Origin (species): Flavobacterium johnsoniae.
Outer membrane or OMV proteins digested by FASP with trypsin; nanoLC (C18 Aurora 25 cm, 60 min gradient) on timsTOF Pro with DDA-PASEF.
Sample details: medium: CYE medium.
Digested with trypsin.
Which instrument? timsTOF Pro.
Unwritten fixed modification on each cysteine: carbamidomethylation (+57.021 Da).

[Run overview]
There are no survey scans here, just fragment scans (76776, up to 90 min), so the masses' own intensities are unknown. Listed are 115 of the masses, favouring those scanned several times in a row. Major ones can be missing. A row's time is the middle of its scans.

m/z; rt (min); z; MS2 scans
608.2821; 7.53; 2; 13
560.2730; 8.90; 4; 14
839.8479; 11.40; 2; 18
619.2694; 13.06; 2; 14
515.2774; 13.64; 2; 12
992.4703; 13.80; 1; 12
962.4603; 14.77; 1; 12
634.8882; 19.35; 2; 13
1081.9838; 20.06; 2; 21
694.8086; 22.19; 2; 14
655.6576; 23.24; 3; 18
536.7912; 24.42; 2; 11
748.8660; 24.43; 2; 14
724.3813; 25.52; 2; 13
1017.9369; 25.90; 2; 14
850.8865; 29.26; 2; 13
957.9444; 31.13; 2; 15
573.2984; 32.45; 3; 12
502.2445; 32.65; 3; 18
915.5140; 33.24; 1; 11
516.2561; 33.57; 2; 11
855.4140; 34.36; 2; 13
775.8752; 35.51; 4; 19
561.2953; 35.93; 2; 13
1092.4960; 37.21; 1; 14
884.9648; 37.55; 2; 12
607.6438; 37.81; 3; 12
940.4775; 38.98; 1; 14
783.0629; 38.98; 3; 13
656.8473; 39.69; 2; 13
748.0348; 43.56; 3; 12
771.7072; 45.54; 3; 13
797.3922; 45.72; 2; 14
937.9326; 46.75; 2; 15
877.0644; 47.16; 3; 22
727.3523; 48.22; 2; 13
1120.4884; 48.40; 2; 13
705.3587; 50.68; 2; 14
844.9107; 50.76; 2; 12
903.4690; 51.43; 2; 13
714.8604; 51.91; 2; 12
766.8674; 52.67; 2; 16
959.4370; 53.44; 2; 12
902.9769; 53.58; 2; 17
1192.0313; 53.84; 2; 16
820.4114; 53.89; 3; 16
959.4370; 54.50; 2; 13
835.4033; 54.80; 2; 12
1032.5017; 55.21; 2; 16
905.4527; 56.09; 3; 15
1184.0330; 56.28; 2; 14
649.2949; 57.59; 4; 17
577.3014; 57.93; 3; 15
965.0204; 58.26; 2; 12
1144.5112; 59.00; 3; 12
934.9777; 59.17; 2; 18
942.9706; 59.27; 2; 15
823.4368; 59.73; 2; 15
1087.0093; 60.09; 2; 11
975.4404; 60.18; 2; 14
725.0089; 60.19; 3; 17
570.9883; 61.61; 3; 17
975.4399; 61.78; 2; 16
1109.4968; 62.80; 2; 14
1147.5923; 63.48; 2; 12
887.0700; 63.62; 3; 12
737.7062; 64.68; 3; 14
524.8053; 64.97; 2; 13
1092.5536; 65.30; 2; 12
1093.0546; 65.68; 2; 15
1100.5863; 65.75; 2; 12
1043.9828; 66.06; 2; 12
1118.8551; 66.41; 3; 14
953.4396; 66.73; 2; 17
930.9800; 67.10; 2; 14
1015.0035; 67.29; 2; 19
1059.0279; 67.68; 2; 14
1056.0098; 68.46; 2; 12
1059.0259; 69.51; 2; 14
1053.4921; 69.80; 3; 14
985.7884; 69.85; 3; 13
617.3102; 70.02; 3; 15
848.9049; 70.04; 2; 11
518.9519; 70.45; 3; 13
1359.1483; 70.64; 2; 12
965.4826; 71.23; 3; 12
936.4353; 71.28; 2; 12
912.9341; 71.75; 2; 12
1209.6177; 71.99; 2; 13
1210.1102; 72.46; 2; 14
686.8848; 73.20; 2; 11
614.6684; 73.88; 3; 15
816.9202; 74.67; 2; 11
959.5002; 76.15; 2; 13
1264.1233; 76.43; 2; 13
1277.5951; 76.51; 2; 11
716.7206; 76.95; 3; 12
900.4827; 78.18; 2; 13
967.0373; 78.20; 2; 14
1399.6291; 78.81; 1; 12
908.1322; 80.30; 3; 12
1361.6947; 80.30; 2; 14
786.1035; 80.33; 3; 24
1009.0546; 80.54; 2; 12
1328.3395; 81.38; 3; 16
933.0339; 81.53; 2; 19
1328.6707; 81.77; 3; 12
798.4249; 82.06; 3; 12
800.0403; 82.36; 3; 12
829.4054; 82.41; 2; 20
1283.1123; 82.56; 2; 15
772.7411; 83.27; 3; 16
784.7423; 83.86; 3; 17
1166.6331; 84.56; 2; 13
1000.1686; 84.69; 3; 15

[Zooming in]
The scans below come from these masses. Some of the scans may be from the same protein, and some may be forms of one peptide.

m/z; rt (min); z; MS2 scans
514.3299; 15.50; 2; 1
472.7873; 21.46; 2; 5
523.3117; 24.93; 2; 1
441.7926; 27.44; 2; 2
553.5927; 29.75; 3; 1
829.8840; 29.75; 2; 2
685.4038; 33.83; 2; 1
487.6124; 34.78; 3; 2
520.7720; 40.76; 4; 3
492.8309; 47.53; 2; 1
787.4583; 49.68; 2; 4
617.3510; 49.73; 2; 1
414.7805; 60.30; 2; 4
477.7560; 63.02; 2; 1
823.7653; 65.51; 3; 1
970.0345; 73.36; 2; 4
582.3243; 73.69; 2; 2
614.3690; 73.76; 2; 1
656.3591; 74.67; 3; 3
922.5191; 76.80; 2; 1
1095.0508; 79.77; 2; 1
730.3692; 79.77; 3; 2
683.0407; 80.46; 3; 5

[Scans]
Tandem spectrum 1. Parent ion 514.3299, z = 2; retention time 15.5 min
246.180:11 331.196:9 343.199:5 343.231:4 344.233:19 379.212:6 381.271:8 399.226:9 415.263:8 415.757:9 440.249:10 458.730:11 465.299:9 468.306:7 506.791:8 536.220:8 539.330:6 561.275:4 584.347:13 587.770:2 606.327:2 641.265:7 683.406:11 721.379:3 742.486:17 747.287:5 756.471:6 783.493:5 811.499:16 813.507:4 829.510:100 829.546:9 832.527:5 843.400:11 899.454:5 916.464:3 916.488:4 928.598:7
Best match: VVSGTLKPVK (99%)
From: TonB-dependent receptor, plug (Fjoh_0928, A5FLE9)
Fragment matches:
m/z 246.180: y2
m/z 343.199: b4
m/z 343.231: y3
m/z 415.263: y8++
m/z 742.486: y7
m/z 811.499: y8-H2O
m/z 829.510: y8
m/z 928.598: y9

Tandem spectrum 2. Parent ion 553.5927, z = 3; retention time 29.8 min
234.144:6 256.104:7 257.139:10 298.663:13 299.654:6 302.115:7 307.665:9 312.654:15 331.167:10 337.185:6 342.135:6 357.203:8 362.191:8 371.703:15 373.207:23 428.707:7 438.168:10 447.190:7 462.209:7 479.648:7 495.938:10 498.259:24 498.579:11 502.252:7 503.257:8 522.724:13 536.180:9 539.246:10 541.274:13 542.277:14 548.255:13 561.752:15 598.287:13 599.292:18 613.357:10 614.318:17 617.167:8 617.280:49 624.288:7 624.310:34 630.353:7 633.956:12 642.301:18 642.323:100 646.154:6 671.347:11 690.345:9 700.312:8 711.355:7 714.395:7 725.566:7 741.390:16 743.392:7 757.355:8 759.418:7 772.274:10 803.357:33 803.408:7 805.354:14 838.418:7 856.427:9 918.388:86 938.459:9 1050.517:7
Best match: TGRPETVDWDEPEK (99%)
From: Lipoyl synthase (lipA, A5FNF9)
Fragment matches:
m/z 302.115: internal DW
m/z 362.191: b7-H2O++
m/z 373.207: y3
m/z 428.707: b8++
m/z 502.252: y4
m/z 541.274: b5
m/z 617.280: y5
m/z 624.310: b6-H2O
m/z 642.323: b6
m/z 741.390: b7
m/z 803.357: y6
m/z 838.418: b8-H2O
m/z 856.427: b8
m/z 918.388: y7

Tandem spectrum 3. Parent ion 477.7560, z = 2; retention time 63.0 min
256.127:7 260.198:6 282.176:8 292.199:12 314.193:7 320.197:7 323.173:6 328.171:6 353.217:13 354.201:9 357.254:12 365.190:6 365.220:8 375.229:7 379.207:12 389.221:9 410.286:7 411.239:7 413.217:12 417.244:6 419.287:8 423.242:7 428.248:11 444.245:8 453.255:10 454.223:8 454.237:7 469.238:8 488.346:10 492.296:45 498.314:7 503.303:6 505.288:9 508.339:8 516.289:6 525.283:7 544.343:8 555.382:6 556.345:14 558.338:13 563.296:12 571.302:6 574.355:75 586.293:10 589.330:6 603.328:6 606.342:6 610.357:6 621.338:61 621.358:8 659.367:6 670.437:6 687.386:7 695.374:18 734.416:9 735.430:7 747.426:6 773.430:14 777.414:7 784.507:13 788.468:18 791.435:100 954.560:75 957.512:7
Best match: YGIELGFR (99%)
From: Lipoyl synthase (lipA, A5FNF9)
Fragment matches:
m/z 379.207: y3
m/z 469.238: prec-NH3++
m/z 492.296: y4
m/z 603.328: y5-H2O
m/z 621.338: y5
m/z 734.416: y6
m/z 773.430: y7-H2O
m/z 791.435: y7

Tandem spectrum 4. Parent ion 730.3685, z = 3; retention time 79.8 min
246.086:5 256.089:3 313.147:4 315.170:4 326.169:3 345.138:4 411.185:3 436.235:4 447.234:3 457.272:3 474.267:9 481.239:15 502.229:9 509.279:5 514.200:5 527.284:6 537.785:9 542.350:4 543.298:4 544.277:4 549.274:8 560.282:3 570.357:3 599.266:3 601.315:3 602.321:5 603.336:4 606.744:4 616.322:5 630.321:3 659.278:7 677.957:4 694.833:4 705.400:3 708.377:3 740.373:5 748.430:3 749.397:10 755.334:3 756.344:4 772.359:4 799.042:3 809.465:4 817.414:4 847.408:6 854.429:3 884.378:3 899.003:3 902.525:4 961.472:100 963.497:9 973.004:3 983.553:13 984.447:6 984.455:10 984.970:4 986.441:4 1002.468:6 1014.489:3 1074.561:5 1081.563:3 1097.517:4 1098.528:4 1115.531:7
Best match: MNPNTTLETLIPDFQGIER (90%)
From: Lipoyl synthase (lipA, A5FNF9)
Fragment matches:
m/z 326.169: internal IPD
m/z 474.267: y4
m/z 481.239: y8++
m/z 527.284: internal PNTTL
m/z 537.785: y9++
m/z 602.321: y5
m/z 616.322: y16+++
m/z 659.278: b6
m/z 749.397: y6
m/z 755.334: b7-NH3
m/z 772.359: b7
m/z 847.408: y7-NH3
m/z 884.378: b8-NH3
m/z 961.472: y8
m/z 963.497: y17-H2O++
m/z 984.447: b9-H2O
m/z 1002.468: b9
m/z 1074.561: y9
m/z 1097.517: b10-H2O
m/z 1098.528: b10-NH3
m/z 1115.531: b10

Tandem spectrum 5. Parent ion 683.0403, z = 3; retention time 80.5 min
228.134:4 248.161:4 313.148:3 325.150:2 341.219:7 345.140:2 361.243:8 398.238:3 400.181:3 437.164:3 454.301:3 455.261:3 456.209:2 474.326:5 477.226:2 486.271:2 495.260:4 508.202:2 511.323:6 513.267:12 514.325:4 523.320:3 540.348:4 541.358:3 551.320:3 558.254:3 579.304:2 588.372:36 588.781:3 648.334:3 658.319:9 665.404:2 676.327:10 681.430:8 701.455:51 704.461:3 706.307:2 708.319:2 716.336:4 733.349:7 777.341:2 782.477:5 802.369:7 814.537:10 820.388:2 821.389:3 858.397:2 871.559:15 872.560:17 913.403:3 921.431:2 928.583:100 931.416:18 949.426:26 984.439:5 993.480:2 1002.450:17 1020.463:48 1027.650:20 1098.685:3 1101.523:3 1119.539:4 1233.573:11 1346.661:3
Best match: GPASSLYGSEAVGGLINIITK (99%)
From: TonB-dependent receptor, plug (Fjoh_0928, A5FLE9)
Fragment matches:
m/z 228.134: internal IN
m/z 248.161: y2
m/z 313.148: b4
m/z 341.219: internal LIN
m/z 345.140: internal GSEA
m/z 361.243: y3
m/z 398.238: internal GLIN
m/z 400.181: b5
m/z 437.164: internal YGSE
m/z 454.301: internal LINI
m/z 474.326: y4
m/z 495.260: b6-H2O
m/z 513.267: b6
m/z 514.325: y10++
m/z 588.372: y5
m/z 648.334: a7
m/z 658.319: b7-H2O
m/z 676.327: b7
m/z 701.455: y6
m/z 733.349: b8
m/z 802.369: b9-H2O
m/z 814.537: y7
m/z 820.388: b9
m/z 871.559: y8
m/z 872.560: y8 iso1
m/z 921.431: a10
m/z 928.583: y9
m/z 931.416: b10-H2O
m/z 949.426: b10
m/z 1002.450: b11-H2O
m/z 1020.463: b11
m/z 1027.650: y10
m/z 1098.685: y11
m/z 1101.523: b12-H2O
m/z 1119.539: b12
m/z 1233.573: b14
m/z 1346.661: b15

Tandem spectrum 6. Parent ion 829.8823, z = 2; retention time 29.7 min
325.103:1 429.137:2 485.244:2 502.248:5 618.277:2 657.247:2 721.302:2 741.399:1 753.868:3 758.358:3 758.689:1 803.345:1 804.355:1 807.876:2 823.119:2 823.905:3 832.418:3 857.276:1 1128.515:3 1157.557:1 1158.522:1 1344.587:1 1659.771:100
Same neutral mass as scan 2, in a different charge state and at about the same time. Recurring here: scan 2's b7, y4 and y6.
Best match: TGRPETVDWDEPEK (90%)
From: Lipoyl synthase (lipA, A5FNF9)
Fragment matches:
m/z 502.248: y4
m/z 741.399: b7
m/z 803.345: y6
m/z 1344.587: y11

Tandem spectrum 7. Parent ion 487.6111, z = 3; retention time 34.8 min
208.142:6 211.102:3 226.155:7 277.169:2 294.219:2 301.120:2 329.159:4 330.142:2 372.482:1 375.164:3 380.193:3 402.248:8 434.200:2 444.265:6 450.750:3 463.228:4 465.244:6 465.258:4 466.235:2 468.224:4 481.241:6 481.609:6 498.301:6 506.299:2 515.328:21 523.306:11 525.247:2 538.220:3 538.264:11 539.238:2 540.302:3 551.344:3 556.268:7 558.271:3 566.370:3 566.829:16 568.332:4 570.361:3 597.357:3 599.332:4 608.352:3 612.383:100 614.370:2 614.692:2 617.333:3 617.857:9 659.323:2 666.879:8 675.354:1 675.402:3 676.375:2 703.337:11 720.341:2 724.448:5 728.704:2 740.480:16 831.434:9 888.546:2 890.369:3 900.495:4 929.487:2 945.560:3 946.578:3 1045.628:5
Best match: QVTSTGFKPIVQR (99%)
From: TonB-dependent receptor, plug (Fjoh_0928, A5FLE9)
Fragment matches:
m/z 226.155: internal KP
m/z 402.248: y3
m/z 465.244: b9-NH3++
m/z 481.609: prec-H2O+++
m/z 498.301: y4-NH3
m/z 515.328: y4
m/z 523.306: y9++
m/z 556.268: b6-H2O
m/z 566.829: y10++
m/z 608.352: y11-H2O++
m/z 612.383: y5
m/z 666.879: y12++
m/z 703.337: b7-H2O
m/z 740.480: y6
m/z 831.434: b8-H2O
m/z 929.487: b9-NH3
m/z 1045.628: y9

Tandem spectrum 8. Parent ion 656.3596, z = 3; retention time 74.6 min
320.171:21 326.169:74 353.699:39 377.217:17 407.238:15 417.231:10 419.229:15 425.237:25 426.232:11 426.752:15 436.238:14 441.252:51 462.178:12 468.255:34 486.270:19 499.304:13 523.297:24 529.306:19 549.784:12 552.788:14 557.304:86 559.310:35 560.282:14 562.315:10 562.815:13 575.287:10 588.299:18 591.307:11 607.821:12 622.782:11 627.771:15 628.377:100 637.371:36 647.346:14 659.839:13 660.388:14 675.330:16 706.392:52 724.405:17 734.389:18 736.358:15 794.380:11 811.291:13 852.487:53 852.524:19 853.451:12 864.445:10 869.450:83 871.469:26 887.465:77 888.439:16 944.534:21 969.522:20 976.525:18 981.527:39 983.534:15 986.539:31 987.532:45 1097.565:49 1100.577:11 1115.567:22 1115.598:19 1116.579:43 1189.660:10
Best match: RLESAVPVEVYSPVFFK (99%)
From: TonB-dependent receptor, plug (Fjoh_0928, A5FLE9)
Fragment matches:
m/z 320.171: b6-NH3++
m/z 326.169: internal PVE
m/z 353.699: y6-H2O++
m/z 377.217: b7++
m/z 425.237: internal VPVE
m/z 426.752: b8++
m/z 441.252: y3
m/z 468.255: b4-H2O
m/z 486.270: b4
m/z 523.297: y4-NH3
m/z 529.306: a5
m/z 549.784: y9-NH3++
m/z 557.304: b5
m/z 588.299: internal PVEVY
m/z 607.821: y10++
m/z 637.371: y5
m/z 647.346: y11-H2O++
m/z 706.392: y6-H2O
m/z 724.405: y6
m/z 852.487: b8
m/z 869.450: y7-H2O
m/z 887.465: y7
m/z 969.522: y8-NH3
m/z 981.527: b9
m/z 986.539: y8
m/z 1097.565: y9-H2O
m/z 1115.567: y9

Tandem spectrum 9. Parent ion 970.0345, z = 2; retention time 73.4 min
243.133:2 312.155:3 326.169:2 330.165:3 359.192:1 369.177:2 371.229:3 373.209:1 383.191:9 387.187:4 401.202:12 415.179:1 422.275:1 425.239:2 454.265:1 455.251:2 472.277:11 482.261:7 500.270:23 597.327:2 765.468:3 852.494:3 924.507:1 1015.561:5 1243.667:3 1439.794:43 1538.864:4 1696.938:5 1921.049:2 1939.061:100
Best match: LESAVPVEVYSPVFFKK (99%)
From: TonB-dependent receptor, plug (Fjoh_0928, A5FLE9)
Fragment matches:
m/z 243.133: b2
m/z 312.155: b3-H2O
m/z 326.169: internal PVE
m/z 330.165: b3
m/z 373.209: a4
m/z 383.191: b4-H2O
m/z 387.187: internal ESAV
m/z 401.202: b4
m/z 422.275: y3
m/z 425.239: internal VPVE
m/z 472.277: a5
m/z 482.261: b5-H2O
m/z 500.270: b5
m/z 597.327: b6
m/z 765.468: y6
m/z 852.494: y7
m/z 924.507: b9
m/z 1015.561: y8
m/z 1243.667: y10
m/z 1439.794: y12
m/z 1538.864: y13
m/z 1696.938: y15
m/z 1939.061: prec

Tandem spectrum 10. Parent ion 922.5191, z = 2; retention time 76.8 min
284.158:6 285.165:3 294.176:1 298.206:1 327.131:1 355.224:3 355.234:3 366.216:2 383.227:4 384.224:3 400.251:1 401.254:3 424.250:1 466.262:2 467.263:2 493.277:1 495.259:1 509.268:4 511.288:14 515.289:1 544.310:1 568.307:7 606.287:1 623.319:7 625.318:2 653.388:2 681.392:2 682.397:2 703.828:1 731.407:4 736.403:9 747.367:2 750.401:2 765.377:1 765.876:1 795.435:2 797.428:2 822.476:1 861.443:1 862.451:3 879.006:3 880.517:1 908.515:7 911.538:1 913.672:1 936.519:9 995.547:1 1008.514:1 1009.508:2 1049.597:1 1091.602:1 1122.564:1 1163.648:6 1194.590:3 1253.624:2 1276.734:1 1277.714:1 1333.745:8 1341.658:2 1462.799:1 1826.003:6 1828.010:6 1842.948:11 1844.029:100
Best match: SPVVQGINISLLNTNFK (99%)
From: TonB-dependent receptor, plug (Fjoh_0928, A5FLE9)
Fragment matches:
m/z 284.158: b3
m/z 294.176: y2
m/z 355.234: a4
m/z 383.227: b4
m/z 384.224: internal VVQG
m/z 493.277: b5-H2O
m/z 509.268: y4
m/z 511.288: b5
m/z 568.307: b6
m/z 606.287: y5-NH3
m/z 623.319: y5
m/z 681.392: b7
m/z 731.407: y13++
m/z 736.403: y6
m/z 795.435: b8
m/z 879.006: y16++
m/z 908.515: b9
m/z 936.519: y8
m/z 995.547: b10
m/z 1049.597: y9
m/z 1091.602: b11-NH3
m/z 1163.648: y10
m/z 1276.734: y11
m/z 1333.745: y12
m/z 1844.029: prec

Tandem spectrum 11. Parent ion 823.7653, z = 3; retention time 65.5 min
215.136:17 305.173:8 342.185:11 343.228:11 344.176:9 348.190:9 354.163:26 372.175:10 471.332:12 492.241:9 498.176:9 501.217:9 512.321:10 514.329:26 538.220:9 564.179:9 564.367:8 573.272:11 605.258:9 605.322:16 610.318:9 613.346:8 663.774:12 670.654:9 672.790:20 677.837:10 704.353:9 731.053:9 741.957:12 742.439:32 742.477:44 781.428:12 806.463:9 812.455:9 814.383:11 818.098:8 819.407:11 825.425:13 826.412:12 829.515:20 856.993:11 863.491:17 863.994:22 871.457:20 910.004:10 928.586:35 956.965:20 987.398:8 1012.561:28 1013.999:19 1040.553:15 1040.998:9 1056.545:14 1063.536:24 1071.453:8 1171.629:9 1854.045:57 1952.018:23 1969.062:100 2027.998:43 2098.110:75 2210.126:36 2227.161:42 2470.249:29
Against scan 1, this peptide measures about 1441.63 Da heavier. Shared peaks include scan 1's y3, y7, y8 and y9.
Best match: ELEEDQNELNEVVVSGTLKPVK (99%)
From: TonB-dependent receptor, plug (Fjoh_0928, A5FLE9)
Fragment matches:
m/z 215.136: a2
m/z 343.228: y3
m/z 344.176: a3
m/z 354.163: b3-H2O
m/z 372.175: b3
m/z 471.332: y4
m/z 501.217: b4
m/z 514.329: y10++
m/z 741.957: y14++
m/z 742.477: y7
m/z 806.463: y15++
m/z 818.098: prec-NH3+++
m/z 829.515: y8
m/z 863.491: y16++
m/z 863.994: y16++ iso1
m/z 928.586: y9
m/z 987.398: b8
m/z 1040.553: y19-H2O++
m/z 1854.045: y17
m/z 1952.018: y18-NH3
m/z 1969.062: y18
m/z 2098.110: y19
m/z 2210.126: y20-NH3
m/z 2227.161: y20

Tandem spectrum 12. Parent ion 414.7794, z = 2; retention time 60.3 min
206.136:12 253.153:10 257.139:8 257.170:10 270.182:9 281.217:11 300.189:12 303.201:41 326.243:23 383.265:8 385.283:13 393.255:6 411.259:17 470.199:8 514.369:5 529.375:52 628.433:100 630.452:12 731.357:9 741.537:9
Best match: SLVLLVGK (99%)
From: Small ribosomal subunit protein uS15 (rpsO, A5FJZ2)
Fragment matches:
m/z 270.182: internal LVG
m/z 300.189: b3
m/z 303.201: y3
m/z 326.243: internal LVL
m/z 383.265: internal LLVG
m/z 529.375: y5
m/z 628.433: y6
m/z 741.537: y7

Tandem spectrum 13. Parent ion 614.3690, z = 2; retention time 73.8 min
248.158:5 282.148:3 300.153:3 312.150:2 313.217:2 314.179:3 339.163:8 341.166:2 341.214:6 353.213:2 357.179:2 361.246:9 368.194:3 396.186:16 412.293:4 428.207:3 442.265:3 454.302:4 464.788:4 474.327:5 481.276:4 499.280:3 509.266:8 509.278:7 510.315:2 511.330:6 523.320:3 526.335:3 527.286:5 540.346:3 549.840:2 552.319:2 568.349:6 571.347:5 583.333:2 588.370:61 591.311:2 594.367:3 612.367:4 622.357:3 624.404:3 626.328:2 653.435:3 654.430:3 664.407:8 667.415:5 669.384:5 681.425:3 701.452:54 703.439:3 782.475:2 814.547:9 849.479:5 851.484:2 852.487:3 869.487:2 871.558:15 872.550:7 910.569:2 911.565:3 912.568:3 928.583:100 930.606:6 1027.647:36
Relative to scan 5, the neutral mass is about 819.38 Da lighter. The peaks in common include scan 5's y3, y4, y5, y6, y7, y8, y9 and y10. Moved by the same mass: scan 5's b15 to 527.286 (b6 here).
Best match: EAVGGLINIITK (99%)
From: TonB-dependent receptor, plug (Fjoh_0928, A5FLE9)
Fragment matches:
m/z 248.158: y2
m/z 282.148: b3-H2O
m/z 300.153: b3
m/z 339.163: b4-H2O
m/z 357.179: b4
m/z 361.246: y3
m/z 396.186: b5-H2O
m/z 442.265: internal NIIT
m/z 454.302: internal LINI
m/z 464.788: y9++
m/z 474.327: y4
m/z 509.266: b6-H2O
m/z 527.286: b6
m/z 549.840: y11++
m/z 571.347: y5-NH3
m/z 588.370: y5
m/z 622.357: b7-H2O
m/z 701.452: y6
m/z 814.547: y7
m/z 849.479: b9-H2O
m/z 871.558: y8
m/z 910.569: y9-H2O
m/z 911.565: y9-NH3
m/z 912.568: y9-NH3 iso1
m/z 928.583: y9
m/z 1027.647: y10

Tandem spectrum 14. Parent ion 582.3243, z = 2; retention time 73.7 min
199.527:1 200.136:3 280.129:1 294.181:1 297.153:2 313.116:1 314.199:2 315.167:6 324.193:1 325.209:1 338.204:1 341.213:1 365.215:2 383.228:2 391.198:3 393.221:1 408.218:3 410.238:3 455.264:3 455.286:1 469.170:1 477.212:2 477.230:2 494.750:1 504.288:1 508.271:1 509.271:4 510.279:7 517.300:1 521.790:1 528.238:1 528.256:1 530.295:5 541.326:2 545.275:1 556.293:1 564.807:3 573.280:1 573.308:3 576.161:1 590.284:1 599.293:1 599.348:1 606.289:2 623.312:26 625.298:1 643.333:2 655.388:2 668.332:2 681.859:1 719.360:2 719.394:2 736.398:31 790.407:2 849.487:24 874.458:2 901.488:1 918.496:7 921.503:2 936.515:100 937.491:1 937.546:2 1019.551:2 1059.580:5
Compared with scan 10, the neutral mass is about 680.39 Da lighter. Recurring here: scan 10's y2, y4, y5, y6 and y8.
Best match: NISLLNTNFK (99%)
From: TonB-dependent receptor, plug (Fjoh_0928, A5FLE9)
Fragment matches:
m/z 200.136: a2
m/z 294.181: y2
m/z 297.153: b3-H2O
m/z 315.167: b3
m/z 391.198: y3-NH3
m/z 408.218: y3
m/z 410.238: b4-H2O
m/z 477.212: internal NTNF
m/z 509.271: y4
m/z 541.326: b5
m/z 606.289: y5-NH3
m/z 623.312: y5
m/z 655.388: b6
m/z 719.360: y6-NH3
m/z 736.398: y6
m/z 849.487: y7
m/z 918.496: y8-H2O
m/z 936.515: y8

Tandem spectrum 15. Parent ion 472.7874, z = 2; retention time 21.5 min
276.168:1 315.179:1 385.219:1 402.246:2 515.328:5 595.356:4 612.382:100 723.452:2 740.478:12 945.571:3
Compared with scan 7, this peptide measures about 516.25 Da lighter. The peaks in common include scan 7's y3, y4, y5 and y6.
Best match: GFKPIVQR (99%)
From: TonB-dependent receptor, plug (Fjoh_0928, A5FLE9)
Fragment matches:
m/z 276.168: internal FK
m/z 315.179: b3-H2O
m/z 385.219: y3-NH3
m/z 402.246: y3
m/z 515.328: y4
m/z 595.356: y5-NH3
m/z 612.382: y5
m/z 723.452: y6-NH3
m/z 740.478: y6

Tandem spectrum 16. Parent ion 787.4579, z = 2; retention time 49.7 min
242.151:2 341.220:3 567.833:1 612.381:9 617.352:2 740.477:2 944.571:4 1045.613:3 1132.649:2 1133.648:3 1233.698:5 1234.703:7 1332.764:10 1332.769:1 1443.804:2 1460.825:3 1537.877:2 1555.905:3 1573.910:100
Compared with scan 7, this peptide measures about 113.09 Da heavier. Shared peaks include that scan's y5, y6 and y9.
Best match: IQVTSTGFKPIVQR (99%)
From: TonB-dependent receptor, plug (Fjoh_0928, A5FLE9)
Fragment matches:
m/z 242.151: b2
m/z 341.220: b3
m/z 612.381: y5
m/z 617.352: y11++
m/z 740.477: y6
m/z 944.571: y8
m/z 1045.613: y9
m/z 1132.649: y10
m/z 1233.698: y11
m/z 1332.764: y12
m/z 1443.804: y13-NH3
m/z 1460.825: y13
m/z 1573.910: prec

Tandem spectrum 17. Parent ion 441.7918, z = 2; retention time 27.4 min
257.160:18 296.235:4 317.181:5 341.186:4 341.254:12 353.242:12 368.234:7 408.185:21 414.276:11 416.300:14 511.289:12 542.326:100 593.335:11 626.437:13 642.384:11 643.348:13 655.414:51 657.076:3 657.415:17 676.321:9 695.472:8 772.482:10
Best match: VKLPIGQK (90%)
From: Lipoyl synthase (lipA, A5FNF9)
Fragment matches:
m/z 257.160: y2-H2O
m/z 341.254: b3
m/z 542.326: y5
m/z 655.414: y6

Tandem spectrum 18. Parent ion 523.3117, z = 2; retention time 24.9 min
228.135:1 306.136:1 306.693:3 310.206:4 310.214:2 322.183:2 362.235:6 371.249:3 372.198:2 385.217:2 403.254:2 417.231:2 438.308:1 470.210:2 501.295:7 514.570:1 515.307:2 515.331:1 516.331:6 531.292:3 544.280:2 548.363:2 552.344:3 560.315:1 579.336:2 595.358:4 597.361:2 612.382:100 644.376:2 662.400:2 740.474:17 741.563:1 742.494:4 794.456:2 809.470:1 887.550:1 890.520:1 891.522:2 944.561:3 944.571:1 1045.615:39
Relative to scan 15, the neutral mass is about 101.05 Da heavier. Recurring here: scan 15's y4, y5 and y6.
Best match: TGFKPIVQR (99%)
From: TonB-dependent receptor, plug (Fjoh_0928, A5FLE9)
Fragment matches:
m/z 228.135: internal VQ
m/z 306.693: y5++
m/z 310.214: internal PIV
m/z 362.235: y6-NH3++
m/z 385.217: y3-NH3
m/z 438.308: internal KPIV
m/z 515.331: y4
m/z 531.292: b5
m/z 595.358: y5-NH3
m/z 612.382: y5
m/z 644.376: b6
m/z 740.474: y6
m/z 887.550: y7
m/z 944.571: y8
m/z 1045.615: prec

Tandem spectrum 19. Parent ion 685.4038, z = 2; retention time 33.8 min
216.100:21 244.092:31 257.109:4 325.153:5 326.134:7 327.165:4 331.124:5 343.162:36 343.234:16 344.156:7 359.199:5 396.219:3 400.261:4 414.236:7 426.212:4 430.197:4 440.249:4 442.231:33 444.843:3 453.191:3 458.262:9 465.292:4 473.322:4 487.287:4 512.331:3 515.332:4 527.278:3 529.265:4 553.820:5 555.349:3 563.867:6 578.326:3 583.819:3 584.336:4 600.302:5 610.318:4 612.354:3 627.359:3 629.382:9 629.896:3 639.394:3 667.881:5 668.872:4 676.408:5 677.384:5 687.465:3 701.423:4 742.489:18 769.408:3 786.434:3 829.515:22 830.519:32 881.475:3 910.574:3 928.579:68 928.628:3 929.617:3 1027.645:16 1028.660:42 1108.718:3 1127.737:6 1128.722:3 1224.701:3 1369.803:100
Against scan 1, the neutral mass is about 342.15 Da heavier. Recurring here: that scan's y3, y7, y8 and y9.
Best match: NEVVVSGTLKPVK (99%)
From: TonB-dependent receptor, plug (Fjoh_0928, A5FLE9)
Fragment matches:
m/z 216.100: a2
m/z 244.092: b2
m/z 325.153: b3-H2O
m/z 326.134: b3-NH3
m/z 343.162: b3
m/z 343.234: y3
m/z 414.236: a4
m/z 442.231: b4
m/z 553.820: b11-H2O++
m/z 555.349: y11-NH3++
m/z 563.867: y11++
m/z 610.318: b6-H2O
m/z 612.354: b12++
m/z 676.408: prec-H2O++
m/z 742.489: y7
m/z 829.515: y8
m/z 881.475: b9-H2O
m/z 910.574: y9-H2O
m/z 928.579: y9
m/z 1027.645: y10
m/z 1108.718: y11-H2O
m/z 1369.803: prec

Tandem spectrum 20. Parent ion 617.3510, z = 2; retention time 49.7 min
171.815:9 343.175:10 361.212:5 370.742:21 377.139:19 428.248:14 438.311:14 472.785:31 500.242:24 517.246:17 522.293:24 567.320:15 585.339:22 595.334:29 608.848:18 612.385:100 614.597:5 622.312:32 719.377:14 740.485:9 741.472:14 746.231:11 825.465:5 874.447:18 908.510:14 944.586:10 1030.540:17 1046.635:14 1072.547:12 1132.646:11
Compared with scan 18, this peptide measures about 188.08 Da heavier. Shared peaks include scan 18's y5, y6 and y8. Moved by the same mass: that scan's b5 to 719.377 (b7 here).
Best match: TSTGFKPIVQR (98%)
From: TonB-dependent receptor, plug (Fjoh_0928, A5FLE9)
Fragment matches:
m/z 370.742: y6++
m/z 438.311: internal KPIV
m/z 472.785: y8++
m/z 608.848: prec-NH3++
m/z 612.385: y5
m/z 622.312: b6
m/z 719.377: b7
m/z 740.485: y6
m/z 944.586: y8
m/z 1132.646: y10

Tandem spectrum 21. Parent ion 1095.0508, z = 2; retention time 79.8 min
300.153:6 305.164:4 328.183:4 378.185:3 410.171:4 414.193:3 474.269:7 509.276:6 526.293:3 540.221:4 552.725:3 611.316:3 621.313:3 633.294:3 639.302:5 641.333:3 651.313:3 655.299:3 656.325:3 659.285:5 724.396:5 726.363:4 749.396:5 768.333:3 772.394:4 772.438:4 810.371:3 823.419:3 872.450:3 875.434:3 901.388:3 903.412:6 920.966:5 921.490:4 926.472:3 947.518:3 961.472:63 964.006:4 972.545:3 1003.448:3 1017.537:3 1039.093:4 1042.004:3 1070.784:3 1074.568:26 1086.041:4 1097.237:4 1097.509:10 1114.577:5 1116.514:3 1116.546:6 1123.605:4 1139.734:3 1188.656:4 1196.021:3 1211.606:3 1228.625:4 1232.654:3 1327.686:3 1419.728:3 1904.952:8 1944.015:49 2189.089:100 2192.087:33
The same neutral mass as scan 4, in a different charge state and at about the same time. Shared peaks include scan 4's b6, y4, y6, y8 and y9.
Best match: MNPNTTLETLIPDFQGIER (90%)
From: Lipoyl synthase (lipA, A5FNF9)
Fragment matches:
m/z 474.269: y4
m/z 540.221: b5-H2O
m/z 656.325: internal PNTTLE
m/z 659.285: b6
m/z 749.396: y6
m/z 961.472: y8
m/z 964.006: y17-NH3++
m/z 1074.568: y9
m/z 1086.041: prec-H2O++
m/z 1211.606: b11-NH3
m/z 1228.625: b11
m/z 1944.015: y17
m/z 2189.089: prec

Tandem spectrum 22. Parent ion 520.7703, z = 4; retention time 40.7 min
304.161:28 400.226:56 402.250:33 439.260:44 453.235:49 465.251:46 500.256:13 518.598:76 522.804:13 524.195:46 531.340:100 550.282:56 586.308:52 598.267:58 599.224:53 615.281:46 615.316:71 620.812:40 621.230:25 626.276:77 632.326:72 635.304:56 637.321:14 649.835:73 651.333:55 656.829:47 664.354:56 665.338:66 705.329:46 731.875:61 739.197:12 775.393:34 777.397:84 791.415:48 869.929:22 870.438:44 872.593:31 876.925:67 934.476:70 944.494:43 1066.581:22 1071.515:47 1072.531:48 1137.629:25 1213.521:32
Best match: IVEANPEVVSHNMETVRR (90%)
From: Lipoyl synthase (lipA, A5FNF9)
Fragment matches:
m/z 453.235: y7++
m/z 518.598: y13+++
m/z 531.340: y4
m/z 664.354: y11++
m/z 777.397: y13++
m/z 791.415: y6
m/z 869.929: y15++
m/z 870.438: y15++ iso1
m/z 934.476: y16++

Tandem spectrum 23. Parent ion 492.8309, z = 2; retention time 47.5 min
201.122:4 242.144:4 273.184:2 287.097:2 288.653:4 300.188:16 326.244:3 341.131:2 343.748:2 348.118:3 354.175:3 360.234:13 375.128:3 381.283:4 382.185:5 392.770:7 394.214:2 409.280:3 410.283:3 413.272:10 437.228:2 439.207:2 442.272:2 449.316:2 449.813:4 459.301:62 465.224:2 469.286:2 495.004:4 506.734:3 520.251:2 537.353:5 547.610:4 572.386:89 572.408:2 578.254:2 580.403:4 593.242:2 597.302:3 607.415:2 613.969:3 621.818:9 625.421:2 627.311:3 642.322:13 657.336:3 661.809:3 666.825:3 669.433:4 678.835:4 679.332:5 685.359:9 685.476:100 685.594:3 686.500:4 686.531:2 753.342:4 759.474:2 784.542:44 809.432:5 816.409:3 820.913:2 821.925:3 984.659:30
Relative to scan 12, this peptide measures about 156.10 Da heavier. Shared peaks include that scan's b3. Shifted by that mass: scan 12's y3 to 459.301 (y4 here), y5 to 685.476 (y6 here), y6 to 784.542 (y7 here).
Best match: SLVLLVGKR (99%)
From: Small ribosomal subunit protein uS15 (rpsO, A5FJZ2)
Fragment matches:
m/z 201.122: b2
m/z 300.188: b3
m/z 326.244: internal LVL
m/z 360.234: y3
m/z 392.770: y7++
m/z 413.272: b4
m/z 442.272: y4-NH3
m/z 449.316: y8++
m/z 459.301: y4
m/z 572.386: y5
m/z 607.415: b6-H2O
m/z 625.421: b6
m/z 685.476: y6
m/z 784.542: y7

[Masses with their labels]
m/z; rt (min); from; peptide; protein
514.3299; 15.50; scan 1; VVSGTLKPVK; TonB-dependent receptor, plug (A5FLE9)
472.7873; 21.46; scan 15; GFKPIVQR; TonB-dependent receptor, plug (A5FLE9)
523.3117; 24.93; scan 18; TGFKPIVQR; TonB-dependent receptor, plug (A5FLE9)
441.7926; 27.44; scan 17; VKLPIGQK; lipA
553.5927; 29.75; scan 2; TGRPETVDWDEPEK; lipA
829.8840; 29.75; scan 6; TGRPETVDWDEPEK; lipA
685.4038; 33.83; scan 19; NEVVVSGTLKPVK; TonB-dependent receptor, plug (A5FLE9)
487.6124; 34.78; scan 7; QVTSTGFKPIVQR; TonB-dependent receptor, plug (A5FLE9)
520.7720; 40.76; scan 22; IVEANPEVVSHNMETVRR; lipA
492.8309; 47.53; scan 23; SLVLLVGKR; rpsO
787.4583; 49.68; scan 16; IQVTSTGFKPIVQR; TonB-dependent receptor, plug (A5FLE9)
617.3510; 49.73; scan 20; TSTGFKPIVQR; TonB-dependent receptor, plug (A5FLE9)
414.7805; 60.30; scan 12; SLVLLVGK; rpsO
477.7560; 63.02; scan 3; YGIELGFR; lipA
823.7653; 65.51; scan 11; ELEEDQNELNEVVVSGTLKPVK; TonB-dependent receptor, plug (A5FLE9)
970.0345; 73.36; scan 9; LESAVPVEVYSPVFFKK; TonB-dependent receptor, plug (A5FLE9)
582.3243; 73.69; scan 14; NISLLNTNFK; TonB-dependent receptor, plug (A5FLE9)
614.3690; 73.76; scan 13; EAVGGLINIITK; TonB-dependent receptor, plug (A5FLE9)
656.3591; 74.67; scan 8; RLESAVPVEVYSPVFFK; TonB-dependent receptor, plug (A5FLE9)
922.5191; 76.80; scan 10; SPVVQGINISLLNTNFK; TonB-dependent receptor, plug (A5FLE9)
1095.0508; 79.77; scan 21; MNPNTTLETLIPDFQGIER; lipA
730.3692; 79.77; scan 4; MNPNTTLETLIPDFQGIER; lipA
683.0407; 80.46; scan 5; GPASSLYGSEAVGGLINIITK; TonB-dependent receptor, plug (A5FLE9)

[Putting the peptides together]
- Scans 1, 5, 7, 8, 9, 10, 11, 13, 14, 15, 16, 18, 19 and 20: 14 peptides of TonB-dependent receptor, plug (Fjoh_0928, A5FLE9). These scans cover residues 29-45, 66-79, 93-132 and 207-227 of its 750 residues.
- Scans 2, 3, 4, 6, 17, 21 and 22: 5 peptides of Lipoyl synthase (lipA, A5FNF9). These scans cover residues 18-25, 79-92, 133-151, 156-173 and 262-269 of its 288 residues.
- Scans 12 and 23: 2 peptides of Small ribosomal subunit protein uS15 (rpsO, A5FJZ2). These scans cover residues 54-62 of its 88 residues.